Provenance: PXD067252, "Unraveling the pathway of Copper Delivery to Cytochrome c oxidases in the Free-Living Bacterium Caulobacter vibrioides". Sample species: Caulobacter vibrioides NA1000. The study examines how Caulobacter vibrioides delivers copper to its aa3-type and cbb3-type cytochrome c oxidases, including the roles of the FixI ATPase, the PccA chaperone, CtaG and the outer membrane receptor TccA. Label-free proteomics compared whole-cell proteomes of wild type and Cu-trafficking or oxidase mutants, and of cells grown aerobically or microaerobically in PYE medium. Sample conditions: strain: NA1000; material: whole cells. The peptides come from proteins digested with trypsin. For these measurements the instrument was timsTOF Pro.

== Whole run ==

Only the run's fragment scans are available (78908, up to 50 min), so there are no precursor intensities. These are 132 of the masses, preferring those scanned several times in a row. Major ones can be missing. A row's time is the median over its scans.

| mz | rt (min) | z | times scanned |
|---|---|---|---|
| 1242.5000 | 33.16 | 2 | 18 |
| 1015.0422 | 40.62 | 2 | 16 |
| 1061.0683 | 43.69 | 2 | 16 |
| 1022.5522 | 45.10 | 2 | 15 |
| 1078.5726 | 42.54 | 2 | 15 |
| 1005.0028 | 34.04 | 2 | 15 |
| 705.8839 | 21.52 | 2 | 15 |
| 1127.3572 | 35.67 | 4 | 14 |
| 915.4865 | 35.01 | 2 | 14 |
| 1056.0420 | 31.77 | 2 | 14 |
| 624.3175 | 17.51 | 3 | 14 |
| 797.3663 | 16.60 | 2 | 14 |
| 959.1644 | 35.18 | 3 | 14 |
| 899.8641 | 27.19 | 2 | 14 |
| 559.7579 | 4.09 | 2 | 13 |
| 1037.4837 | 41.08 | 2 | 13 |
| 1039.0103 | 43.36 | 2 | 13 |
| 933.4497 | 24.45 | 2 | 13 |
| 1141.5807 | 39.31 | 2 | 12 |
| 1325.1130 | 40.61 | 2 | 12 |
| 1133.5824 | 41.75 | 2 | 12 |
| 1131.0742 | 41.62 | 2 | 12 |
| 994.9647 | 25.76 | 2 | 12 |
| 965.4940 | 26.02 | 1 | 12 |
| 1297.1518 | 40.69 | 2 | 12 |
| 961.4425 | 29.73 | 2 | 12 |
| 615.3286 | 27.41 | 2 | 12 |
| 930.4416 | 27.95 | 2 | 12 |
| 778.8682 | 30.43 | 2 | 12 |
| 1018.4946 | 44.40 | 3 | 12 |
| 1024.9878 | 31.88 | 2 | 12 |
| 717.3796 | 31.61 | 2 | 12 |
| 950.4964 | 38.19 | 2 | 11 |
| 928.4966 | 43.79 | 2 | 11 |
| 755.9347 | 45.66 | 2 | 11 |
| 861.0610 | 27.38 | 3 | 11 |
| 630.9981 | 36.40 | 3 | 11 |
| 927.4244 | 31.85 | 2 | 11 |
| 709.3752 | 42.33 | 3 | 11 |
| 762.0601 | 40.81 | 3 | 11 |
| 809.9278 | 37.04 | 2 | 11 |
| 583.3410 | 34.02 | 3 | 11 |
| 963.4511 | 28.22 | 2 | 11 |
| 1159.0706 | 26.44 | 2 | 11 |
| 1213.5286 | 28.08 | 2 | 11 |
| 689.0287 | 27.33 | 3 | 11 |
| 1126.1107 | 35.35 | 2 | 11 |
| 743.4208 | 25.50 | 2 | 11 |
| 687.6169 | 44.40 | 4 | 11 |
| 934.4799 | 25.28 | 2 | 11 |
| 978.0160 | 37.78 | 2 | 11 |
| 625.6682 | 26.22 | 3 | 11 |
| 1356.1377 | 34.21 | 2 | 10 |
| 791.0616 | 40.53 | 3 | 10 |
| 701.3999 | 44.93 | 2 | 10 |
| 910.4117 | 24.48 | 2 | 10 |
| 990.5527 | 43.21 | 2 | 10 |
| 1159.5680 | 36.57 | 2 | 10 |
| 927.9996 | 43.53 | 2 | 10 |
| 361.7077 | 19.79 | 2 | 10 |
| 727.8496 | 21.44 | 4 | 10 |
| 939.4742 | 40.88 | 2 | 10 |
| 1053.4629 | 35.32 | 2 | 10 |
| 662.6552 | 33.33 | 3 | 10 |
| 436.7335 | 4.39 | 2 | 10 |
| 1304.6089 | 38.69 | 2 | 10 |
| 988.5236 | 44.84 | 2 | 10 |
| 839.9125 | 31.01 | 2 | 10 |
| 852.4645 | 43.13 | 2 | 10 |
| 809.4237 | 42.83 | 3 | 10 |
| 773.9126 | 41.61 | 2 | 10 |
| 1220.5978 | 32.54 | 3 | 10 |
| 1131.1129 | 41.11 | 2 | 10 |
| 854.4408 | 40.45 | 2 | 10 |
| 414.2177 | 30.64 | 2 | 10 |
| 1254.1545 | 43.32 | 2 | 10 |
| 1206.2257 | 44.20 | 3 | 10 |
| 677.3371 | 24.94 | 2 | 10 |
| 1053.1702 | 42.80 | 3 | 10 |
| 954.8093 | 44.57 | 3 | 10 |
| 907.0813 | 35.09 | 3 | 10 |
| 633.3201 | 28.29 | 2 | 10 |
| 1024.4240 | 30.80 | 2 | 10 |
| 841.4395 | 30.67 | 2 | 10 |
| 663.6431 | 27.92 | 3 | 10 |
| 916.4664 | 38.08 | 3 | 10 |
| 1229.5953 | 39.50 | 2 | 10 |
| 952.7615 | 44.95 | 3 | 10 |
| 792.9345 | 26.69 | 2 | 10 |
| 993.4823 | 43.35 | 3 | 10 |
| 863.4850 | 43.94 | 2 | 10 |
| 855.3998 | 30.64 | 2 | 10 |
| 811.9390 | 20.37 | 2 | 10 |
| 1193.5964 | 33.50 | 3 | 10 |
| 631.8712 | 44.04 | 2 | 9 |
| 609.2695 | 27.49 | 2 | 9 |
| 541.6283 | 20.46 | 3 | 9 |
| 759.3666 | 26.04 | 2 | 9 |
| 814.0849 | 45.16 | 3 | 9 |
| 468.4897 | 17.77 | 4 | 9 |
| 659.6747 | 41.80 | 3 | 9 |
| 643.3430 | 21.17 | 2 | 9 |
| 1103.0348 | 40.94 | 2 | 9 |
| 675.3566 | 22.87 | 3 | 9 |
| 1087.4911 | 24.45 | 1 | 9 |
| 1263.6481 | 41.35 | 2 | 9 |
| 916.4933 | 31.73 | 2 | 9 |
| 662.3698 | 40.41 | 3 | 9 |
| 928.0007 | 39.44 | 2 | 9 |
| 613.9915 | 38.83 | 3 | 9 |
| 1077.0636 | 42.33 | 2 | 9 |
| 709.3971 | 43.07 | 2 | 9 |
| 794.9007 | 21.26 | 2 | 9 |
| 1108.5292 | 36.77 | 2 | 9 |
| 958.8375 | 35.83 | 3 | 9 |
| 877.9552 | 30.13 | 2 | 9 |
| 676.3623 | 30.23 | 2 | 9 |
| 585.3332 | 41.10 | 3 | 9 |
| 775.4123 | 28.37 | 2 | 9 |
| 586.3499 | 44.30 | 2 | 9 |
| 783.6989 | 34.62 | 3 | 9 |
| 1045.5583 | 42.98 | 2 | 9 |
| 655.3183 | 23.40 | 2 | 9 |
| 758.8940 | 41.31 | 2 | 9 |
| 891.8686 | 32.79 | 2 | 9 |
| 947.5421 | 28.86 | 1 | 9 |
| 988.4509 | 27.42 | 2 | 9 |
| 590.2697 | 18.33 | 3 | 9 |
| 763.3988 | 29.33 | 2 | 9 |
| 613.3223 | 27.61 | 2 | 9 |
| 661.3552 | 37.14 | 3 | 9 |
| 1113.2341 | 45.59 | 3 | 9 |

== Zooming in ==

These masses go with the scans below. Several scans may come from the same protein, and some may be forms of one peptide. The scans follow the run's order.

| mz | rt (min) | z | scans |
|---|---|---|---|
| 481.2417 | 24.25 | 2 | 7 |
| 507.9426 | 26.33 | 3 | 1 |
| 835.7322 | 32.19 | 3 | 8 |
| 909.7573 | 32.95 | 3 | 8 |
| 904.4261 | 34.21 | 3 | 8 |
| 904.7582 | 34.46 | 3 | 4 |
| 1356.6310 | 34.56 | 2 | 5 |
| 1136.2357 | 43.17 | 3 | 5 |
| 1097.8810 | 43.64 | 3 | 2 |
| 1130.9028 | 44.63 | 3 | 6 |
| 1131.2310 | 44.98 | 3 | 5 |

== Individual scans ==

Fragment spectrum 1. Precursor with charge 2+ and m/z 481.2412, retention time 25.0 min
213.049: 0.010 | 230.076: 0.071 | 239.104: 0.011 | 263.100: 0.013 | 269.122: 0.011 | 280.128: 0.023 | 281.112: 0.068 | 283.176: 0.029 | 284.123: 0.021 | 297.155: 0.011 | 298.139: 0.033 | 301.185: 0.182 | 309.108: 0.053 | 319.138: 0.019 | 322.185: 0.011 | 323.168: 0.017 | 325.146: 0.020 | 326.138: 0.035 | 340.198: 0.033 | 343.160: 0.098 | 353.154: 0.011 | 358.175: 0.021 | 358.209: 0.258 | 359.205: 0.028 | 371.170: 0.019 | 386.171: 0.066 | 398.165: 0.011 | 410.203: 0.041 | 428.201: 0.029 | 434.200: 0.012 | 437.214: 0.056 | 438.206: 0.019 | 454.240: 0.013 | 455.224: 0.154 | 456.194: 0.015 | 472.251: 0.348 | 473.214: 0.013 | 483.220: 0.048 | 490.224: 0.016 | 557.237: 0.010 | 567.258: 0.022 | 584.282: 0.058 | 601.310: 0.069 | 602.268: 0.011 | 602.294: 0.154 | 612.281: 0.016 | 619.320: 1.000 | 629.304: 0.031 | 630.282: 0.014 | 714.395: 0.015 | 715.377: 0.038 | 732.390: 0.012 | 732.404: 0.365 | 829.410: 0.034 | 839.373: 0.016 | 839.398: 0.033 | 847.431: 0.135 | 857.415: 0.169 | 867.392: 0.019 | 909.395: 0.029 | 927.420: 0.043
Interpretation: NDIFNGPGK
Confidence: near certain, 99%
Protein: TonB-dependent receptor (CCNA_00210, A0A0H3C4Q2)
Ion assignments: y3 301.185, y4 358.209, y5 472.251, y6 619.320, y7 732.404, y8 847.431, b2 230.076, b3 343.160, b4 490.224, y3-H2O 283.176, y4-H2O 340.198, y5-NH3 455.224, y6-NH3 602.294, y7-NH3 715.377, y8-H2O 829.410, b2-NH3 213.049, b3-H2O 325.146, b3-NH3 326.138, int. NGP 269.122, int. FNG 319.138

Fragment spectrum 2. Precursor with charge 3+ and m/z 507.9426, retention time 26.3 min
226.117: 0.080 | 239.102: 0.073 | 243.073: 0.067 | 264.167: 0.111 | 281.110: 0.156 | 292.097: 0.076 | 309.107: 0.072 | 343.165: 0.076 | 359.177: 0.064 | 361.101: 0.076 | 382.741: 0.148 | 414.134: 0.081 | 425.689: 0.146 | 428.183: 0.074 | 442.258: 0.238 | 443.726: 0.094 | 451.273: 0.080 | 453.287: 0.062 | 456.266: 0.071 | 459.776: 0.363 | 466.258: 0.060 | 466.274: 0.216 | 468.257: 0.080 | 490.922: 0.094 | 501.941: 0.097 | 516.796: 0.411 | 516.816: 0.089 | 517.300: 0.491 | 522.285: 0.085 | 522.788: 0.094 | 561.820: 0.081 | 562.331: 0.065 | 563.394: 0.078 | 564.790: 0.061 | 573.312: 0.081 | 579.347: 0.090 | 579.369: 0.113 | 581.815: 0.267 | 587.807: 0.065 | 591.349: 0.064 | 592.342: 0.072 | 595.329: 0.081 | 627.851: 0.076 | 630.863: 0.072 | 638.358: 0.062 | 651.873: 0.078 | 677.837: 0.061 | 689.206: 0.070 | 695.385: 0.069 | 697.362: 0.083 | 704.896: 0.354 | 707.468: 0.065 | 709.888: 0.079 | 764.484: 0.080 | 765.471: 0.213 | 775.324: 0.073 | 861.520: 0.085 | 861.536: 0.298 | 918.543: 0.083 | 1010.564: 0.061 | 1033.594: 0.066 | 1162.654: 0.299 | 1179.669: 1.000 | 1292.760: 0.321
Relative to scan 1, the neutral mass is about 560.34 Da heavier. Recurring here: scan 1's b3. Moved by the same mass: scan 1's y3 to 861.536 (y7 here), y4 to 918.543 (y8 here), y6 to 1179.669 (y10 here), y7 to 1292.760 (y11 here).
Interpretation: NDIFNGPGKIYKR
Confidence: near certain, 99%
Protein: TonB-dependent receptor (CCNA_00210, A0A0H3C4Q2)
Ion assignments: y3 466.274, y4 579.369, y5 707.468, y6 764.484, y6 2+ 382.741, y7 861.536, y8 918.543, y8 2+ 459.776, y9 2+ 516.796, y10 1179.669, y11 1292.760, b3 343.165, y4-NH3 562.331, y8-NH3 2+ 451.273, y10-NH3 1162.654, y10-NH3 2+ 581.815, y11-NH3 2+ 638.358, y12-H2O 2+ 695.385, p-H2O 3+ 501.941, y9 2+ iso1 517.300

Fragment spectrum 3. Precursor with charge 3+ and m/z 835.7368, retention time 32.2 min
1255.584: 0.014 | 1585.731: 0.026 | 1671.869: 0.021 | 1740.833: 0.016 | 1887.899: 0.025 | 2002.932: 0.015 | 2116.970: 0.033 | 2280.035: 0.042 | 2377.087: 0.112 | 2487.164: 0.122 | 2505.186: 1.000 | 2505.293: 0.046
Interpretation: KPYNDFGVTVEGQYGEENFRR
Confidence: very likely, 90%
Protein: TonB-dependent receptor (CCNA_00210, A0A0H3C4Q2)
Ion assignments: y10 1255.584, y15 1740.833, y16 1887.899, y17 2002.932, y18 2116.970, y19 2280.035, y20 2377.087, p 2505.186

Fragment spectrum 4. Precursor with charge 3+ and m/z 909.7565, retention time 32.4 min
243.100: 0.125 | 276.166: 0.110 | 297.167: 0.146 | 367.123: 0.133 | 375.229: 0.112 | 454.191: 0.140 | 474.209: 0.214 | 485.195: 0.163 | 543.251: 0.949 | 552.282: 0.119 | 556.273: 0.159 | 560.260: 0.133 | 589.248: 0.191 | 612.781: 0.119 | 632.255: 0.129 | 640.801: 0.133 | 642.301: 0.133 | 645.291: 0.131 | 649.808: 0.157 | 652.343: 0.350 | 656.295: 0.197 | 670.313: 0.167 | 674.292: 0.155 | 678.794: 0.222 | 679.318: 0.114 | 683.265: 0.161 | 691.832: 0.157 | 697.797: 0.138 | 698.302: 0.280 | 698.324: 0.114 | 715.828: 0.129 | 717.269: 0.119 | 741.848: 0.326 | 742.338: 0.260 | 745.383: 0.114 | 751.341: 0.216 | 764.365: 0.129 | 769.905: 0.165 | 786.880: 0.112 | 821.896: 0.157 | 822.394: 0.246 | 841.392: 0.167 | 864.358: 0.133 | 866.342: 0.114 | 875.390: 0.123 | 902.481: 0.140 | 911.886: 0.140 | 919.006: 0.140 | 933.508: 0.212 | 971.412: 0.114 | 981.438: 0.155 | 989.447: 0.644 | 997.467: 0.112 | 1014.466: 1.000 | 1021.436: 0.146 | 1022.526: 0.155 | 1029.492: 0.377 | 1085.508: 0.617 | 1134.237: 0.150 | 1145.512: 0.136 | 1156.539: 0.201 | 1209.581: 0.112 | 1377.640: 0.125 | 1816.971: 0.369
Interpretation: VDVNQGTTDVDSPTAAAAGGTM[Oxidation]NYVTR
Confidence: very likely, 90%
Protein: TonB-dependent receptor (CCNA_00210, A0A0H3C4Q2)
Ion assignments: y2 276.166, y3 375.229, y5 652.343, y9 1014.466, y10 1085.508, y10 2+ 543.251, y11 1156.539, y13 2+ 649.808, b5 556.273, b10 1029.492, y12-H2O 1209.581, y13-H2O 2+ 640.801, y14-NH3 2+ 691.832, y17-NH3 2+ 841.392

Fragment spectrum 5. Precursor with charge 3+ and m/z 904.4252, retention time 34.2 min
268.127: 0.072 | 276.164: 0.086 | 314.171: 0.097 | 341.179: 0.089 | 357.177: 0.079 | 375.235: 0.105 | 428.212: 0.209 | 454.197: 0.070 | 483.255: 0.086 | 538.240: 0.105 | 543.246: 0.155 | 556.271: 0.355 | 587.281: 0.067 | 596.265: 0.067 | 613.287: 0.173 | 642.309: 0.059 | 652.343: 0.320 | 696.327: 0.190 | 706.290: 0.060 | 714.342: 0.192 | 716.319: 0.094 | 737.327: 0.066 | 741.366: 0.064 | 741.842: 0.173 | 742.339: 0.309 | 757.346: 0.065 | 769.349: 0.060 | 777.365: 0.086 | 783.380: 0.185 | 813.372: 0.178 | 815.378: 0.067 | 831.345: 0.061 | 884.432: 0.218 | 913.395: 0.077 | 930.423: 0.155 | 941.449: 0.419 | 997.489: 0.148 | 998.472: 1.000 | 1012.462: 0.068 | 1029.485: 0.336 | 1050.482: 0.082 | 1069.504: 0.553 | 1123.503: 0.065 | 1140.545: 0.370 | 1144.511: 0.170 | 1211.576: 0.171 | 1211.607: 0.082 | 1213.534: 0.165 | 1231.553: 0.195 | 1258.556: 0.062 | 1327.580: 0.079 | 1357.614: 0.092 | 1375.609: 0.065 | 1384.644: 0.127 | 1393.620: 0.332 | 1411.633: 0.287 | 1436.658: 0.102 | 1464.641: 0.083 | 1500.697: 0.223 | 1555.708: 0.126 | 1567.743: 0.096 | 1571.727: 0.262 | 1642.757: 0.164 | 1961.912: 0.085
Compared with scan 4, this peptide measures about 15.99 Da lighter. Recurring here: scan 4's b5, b10, y2, y3 and y5. Shifted by that mass: that scan's y9 to 998.472, y10 to 1069.504, y11 to 1140.545.
Interpretation: VDVNQGTTDVDSPTAAAAGGTMNYVTR
Confidence: near certain, 99%
Protein: TonB-dependent receptor (CCNA_00210, A0A0H3C4Q2)
Ion assignments: y2 276.164, y3 375.235, y5 652.343, y6 783.380, y7 884.432, y8 941.449, y9 998.472, y10 1069.504, y11 1140.545, y12 1211.576, y16 1567.743, b3 314.171, b4 428.212, b5 556.271, b6 613.287, b7 714.342, b8 815.378, b9 930.423, b10 1029.485, b11 1144.511, b12 1231.553, b15 1500.697, b16 1571.727, b17 1642.757, y11-NH3 1123.503, b6-NH3 596.265, b7-H2O 696.327, b9-NH3 913.395, b10-NH3 1012.462, b12-H2O 1213.534, b14-H2O 1411.633, int. PTAA 341.179, int. SPTA 357.177, int. PTAAAA 483.255

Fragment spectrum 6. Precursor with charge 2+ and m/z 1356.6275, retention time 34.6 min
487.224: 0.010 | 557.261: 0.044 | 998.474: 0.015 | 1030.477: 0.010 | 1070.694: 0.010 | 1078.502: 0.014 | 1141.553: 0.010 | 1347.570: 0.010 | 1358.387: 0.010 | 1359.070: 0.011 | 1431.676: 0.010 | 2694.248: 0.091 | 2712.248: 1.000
Interpretation: VDVN[Deamidated]QGTTDVDSPTAAAAGGTMNYVTR
Confidence: long shot, 35%
Other candidates: VDVNQ[Deamidated]GTTDVDSPTAAAAGGTMNYVTR (long shot, 20%)
Protein: TonB-dependent receptor (CCNA_00210, A0A0H3C4Q2), if the peptide is right
Ion assignments for the leading candidate: y9 998.474, y22 2+ 1078.502, b5 557.261, b10 1030.477, p 2712.248

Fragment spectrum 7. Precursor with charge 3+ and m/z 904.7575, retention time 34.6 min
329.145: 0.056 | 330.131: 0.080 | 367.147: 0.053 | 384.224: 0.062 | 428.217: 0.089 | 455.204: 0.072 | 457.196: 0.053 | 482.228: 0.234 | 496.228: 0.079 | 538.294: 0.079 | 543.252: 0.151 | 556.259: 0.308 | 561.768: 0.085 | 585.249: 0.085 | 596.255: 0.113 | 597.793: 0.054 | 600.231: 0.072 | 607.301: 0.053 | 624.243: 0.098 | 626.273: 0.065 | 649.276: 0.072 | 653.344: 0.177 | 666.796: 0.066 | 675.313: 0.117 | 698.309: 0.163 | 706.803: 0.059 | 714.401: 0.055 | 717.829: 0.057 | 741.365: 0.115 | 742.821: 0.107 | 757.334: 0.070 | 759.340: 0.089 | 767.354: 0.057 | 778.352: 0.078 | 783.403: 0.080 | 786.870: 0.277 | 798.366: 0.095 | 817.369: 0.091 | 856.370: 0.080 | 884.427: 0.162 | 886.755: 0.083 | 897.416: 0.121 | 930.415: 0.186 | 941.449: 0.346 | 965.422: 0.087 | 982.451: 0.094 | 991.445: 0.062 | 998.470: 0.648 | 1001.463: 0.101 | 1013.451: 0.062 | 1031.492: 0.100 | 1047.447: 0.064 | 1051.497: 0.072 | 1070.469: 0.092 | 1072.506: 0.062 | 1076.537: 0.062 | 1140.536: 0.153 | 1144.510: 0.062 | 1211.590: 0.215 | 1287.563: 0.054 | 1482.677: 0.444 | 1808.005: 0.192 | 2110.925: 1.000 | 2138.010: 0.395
Interpretation: VDVNQGTTDVDSPTAAAAGGTMNYVTR as its M+1 isotope
Confidence: very likely, 90%
Protein: TonB-dependent receptor (CCNA_00210, A0A0H3C4Q2)
Ion assignments: y4 538.294, y7 884.427, y8 941.449, y9 998.470, y11 1140.536, y12 1211.590, b4 428.217, b9 930.415, b11 1144.510, y10-H2O 1051.497, y11-H2O 2+ 561.768, b8-NH3 798.366, b15-H2O 1482.677, int. DVN 329.145, int. DVD 330.131

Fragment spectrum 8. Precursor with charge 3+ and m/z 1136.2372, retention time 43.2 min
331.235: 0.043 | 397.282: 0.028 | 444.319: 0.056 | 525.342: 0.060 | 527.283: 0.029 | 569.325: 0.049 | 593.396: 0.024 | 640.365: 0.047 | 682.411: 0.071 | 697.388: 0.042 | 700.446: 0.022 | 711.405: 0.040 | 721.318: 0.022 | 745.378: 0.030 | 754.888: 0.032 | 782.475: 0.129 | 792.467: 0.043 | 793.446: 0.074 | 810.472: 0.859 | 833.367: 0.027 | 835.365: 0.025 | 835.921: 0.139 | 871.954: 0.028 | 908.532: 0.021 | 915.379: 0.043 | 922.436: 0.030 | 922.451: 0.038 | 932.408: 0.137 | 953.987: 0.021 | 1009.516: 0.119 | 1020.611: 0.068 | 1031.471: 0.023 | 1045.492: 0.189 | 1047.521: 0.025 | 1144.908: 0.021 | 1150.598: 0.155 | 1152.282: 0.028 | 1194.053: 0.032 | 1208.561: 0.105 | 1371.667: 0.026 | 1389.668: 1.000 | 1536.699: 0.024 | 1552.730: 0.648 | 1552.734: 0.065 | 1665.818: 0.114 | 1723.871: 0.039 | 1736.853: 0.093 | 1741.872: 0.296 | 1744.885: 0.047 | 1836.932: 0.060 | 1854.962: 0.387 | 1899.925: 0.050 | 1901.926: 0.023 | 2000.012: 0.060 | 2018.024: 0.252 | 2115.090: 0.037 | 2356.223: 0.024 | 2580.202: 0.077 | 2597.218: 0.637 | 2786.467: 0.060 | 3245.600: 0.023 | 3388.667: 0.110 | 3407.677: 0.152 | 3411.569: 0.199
Interpretation: VALLQDGIPLNDSGNYAIYPNQQM[Oxidation]DSELIAK
Confidence: near certain, 99%
Protein: TonB-dependent receptor (CCNA_00210, A0A0H3C4Q2)
Ion assignments: y3 331.235, y4 444.319, y8 922.451, y12 1389.668, y13 1552.730, y14 1665.818, y15 1736.853, y16 1899.925, y21 2+ 1194.053, y23 2597.218, b4 397.282, b5 525.342, b6 640.365, b7 697.388, b8 810.472, b10 1020.611, b17 1741.872, b18 1854.962, b19 2018.024, b20 2115.090, y12-H2O 1371.667, y23-NH3 2580.202, b8-H2O 792.467, b8-NH3 793.446, b17-H2O 1723.871, b19-H2O 2000.012, a8 782.475

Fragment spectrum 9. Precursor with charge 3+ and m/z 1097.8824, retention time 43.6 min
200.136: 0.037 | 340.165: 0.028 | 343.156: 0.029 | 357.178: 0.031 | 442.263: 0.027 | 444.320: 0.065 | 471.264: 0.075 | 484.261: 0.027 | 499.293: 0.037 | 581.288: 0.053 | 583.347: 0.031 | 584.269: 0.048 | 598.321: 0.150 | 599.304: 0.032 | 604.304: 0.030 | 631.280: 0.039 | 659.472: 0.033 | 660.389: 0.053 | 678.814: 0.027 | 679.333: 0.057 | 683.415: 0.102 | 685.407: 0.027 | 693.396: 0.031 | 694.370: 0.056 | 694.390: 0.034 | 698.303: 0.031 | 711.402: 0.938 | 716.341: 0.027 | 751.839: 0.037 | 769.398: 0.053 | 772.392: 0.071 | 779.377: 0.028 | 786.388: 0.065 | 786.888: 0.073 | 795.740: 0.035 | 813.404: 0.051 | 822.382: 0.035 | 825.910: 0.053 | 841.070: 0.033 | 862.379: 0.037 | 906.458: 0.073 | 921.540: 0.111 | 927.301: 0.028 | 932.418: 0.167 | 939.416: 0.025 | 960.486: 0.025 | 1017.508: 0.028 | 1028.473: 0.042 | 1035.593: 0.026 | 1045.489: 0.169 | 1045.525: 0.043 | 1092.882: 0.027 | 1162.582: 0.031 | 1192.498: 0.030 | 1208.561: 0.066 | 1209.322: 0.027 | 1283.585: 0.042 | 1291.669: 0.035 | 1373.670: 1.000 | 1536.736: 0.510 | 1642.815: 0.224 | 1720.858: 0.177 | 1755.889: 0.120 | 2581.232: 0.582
Interpretation: ALLQDGIPLNDSGNYAIYPNQQMDSELIAK
Confidence: very likely, 90%
Protein: TonB-dependent receptor (CCNA_00210, A0A0H3C4Q2)
Ion assignments: y4 444.320, y6 660.389, y8 906.458, y10 1162.582, y12 1373.670, y13 1536.736, y15 1720.858, y23 2581.232, b6 598.321, b7 711.402, b9 921.540, b10 1035.593, b16 1642.815, b17 1755.889, y9-NH3 1017.508, b6-NH3 581.288, b7-H2O 693.396, b7-NH3 694.370, int. LQD 357.178, int. PLNDSG 584.269

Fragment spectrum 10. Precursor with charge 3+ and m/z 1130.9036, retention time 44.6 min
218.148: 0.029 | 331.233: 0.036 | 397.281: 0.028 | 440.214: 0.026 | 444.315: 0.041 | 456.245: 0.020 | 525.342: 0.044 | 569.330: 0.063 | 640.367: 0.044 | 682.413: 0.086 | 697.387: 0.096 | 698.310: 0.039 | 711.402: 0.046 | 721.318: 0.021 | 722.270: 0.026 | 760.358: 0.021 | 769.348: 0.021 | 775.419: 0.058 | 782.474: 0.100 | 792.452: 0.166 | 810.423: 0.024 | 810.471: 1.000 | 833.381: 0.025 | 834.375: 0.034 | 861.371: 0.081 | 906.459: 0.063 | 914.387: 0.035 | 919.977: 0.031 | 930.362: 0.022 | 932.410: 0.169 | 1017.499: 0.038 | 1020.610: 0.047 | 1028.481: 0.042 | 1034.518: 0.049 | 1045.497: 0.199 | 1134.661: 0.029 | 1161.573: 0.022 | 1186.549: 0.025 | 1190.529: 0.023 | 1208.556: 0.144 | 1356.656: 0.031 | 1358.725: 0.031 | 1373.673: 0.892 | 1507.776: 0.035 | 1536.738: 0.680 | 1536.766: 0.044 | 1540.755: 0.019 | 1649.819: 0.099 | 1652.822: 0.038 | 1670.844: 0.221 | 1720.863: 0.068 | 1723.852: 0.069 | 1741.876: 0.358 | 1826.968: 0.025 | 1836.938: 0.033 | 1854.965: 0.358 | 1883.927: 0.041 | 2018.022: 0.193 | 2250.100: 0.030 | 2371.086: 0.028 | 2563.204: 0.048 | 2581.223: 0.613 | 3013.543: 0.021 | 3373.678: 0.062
Against scan 8, this peptide measures about 16.00 Da lighter. Shared peaks include that scan's b7, b8, b10, b17, b18, b19, y3 and y4. Moved by the same mass: scan 8's y8 to 906.459, y12 to 1373.673, y13 to 1536.738, y14 to 1649.819, y15 to 1720.863.
Interpretation: VALLQDGIPLNDSGNYAIYPNQQMDSELIAK
Confidence: near certain, 99%
Protein: TonB-dependent receptor (CCNA_00210, A0A0H3C4Q2)
Ion assignments: y2 218.148, y3 331.233, y4 444.315, y7 775.419, y8 906.459, y9 1034.518, y12 1373.673, y13 1536.738, y14 1649.819, y15 1720.863, y16 1883.927, y21 2371.086, y23 2581.223, b4 397.281, b5 525.342, b6 640.367, b7 697.387, b8 810.471, b10 1020.610, b11 1134.661, b15 1507.776, b16 1670.844, b17 1741.876, b18 1854.965, b19 2018.022, y9-NH3 1017.499, y12-NH3 1356.656, y13-NH3 2+ 760.358, y23-H2O 2563.204, b16-H2O 1652.822, b17-H2O 1723.852, b18-H2O 1836.938, a8 782.474, a18 1826.968, int. PLND 440.214

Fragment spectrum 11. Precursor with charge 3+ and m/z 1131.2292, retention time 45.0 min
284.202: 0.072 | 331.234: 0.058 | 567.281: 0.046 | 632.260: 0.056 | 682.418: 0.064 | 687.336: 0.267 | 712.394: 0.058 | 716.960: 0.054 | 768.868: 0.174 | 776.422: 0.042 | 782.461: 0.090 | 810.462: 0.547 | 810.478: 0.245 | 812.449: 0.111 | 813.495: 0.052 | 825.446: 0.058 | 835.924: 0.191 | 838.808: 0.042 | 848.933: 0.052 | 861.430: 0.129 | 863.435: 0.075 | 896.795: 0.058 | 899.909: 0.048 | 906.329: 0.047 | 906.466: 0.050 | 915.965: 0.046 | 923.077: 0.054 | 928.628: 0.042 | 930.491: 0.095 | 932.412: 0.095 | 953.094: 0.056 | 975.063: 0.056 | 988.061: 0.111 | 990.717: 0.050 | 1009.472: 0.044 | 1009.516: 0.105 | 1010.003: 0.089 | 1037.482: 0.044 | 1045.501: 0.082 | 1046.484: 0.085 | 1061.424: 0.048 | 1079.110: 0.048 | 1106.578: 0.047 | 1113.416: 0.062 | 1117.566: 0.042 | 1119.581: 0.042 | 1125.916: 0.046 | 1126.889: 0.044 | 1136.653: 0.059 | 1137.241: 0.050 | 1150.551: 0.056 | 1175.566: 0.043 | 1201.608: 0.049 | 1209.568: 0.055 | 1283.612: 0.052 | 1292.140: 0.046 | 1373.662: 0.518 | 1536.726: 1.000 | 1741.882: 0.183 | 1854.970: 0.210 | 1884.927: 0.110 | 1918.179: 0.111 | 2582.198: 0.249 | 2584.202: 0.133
Interpretation: VALLQDGIPLNDSGNYAIYPNQQMDSELIAK as its M+1 isotope
Confidence: toss-up, 45%
Protein: TonB-dependent receptor (CCNA_00210, A0A0H3C4Q2), if the peptide is right
Ion assignments: y3 331.234, y8 906.466, y12 1373.662, y12 2+ 687.336, y13 1536.726, y13 2+ 768.868, b3 284.202, b8 810.478, b17 1741.882, b18 1854.970

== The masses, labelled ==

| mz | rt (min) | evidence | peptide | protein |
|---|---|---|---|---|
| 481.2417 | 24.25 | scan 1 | NDIFNGPGK | TonB-dependent receptor (A0A0H3C4Q2) |
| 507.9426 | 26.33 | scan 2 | NDIFNGPGKIYKR | TonB-dependent receptor (A0A0H3C4Q2) |
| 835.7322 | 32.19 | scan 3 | KPYNDFGVTVEGQYGEENFRR | TonB-dependent receptor (A0A0H3C4Q2) |
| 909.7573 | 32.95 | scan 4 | VDVNQGTTDVDSPTAAAAGGTM[Oxidation]NYVTR | TonB-dependent receptor (A0A0H3C4Q2) |
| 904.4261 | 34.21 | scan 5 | VDVNQGTTDVDSPTAAAAGGTMNYVTR | TonB-dependent receptor (A0A0H3C4Q2) |
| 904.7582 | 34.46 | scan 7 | VDVNQGTTDVDSPTAAAAGGTMNYVTR as its M+1 isotope | TonB-dependent receptor (A0A0H3C4Q2) |
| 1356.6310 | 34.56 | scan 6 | VDVN[Deamidated]QGTTDVDSPTAAAAGGTMNYVTR (only a guess) | TonB-dependent receptor (A0A0H3C4Q2), if the peptide is right |
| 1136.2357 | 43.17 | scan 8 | VALLQDGIPLNDSGNYAIYPNQQM[Oxidation]DSELIAK | TonB-dependent receptor (A0A0H3C4Q2) |
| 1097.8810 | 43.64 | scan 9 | ALLQDGIPLNDSGNYAIYPNQQMDSELIAK | TonB-dependent receptor (A0A0H3C4Q2) |
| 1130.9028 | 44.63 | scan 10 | VALLQDGIPLNDSGNYAIYPNQQMDSELIAK | TonB-dependent receptor (A0A0H3C4Q2) |
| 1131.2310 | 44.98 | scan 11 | VALLQDGIPLNDSGNYAIYPNQQMDSELIAK as its M+1 isotope (only a guess) | TonB-dependent receptor (A0A0H3C4Q2), if the peptide is right |

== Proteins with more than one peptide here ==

- Scans 1, 2, 3, 4, 5, 7, 8, 9 and 10: 6 peptides of TonB-dependent receptor (CCNA_00210, A0A0H3C4Q2). These scans cover residues 111-189 and 215-227 of its 803 residues. Scans 6 and 11 may belong here too.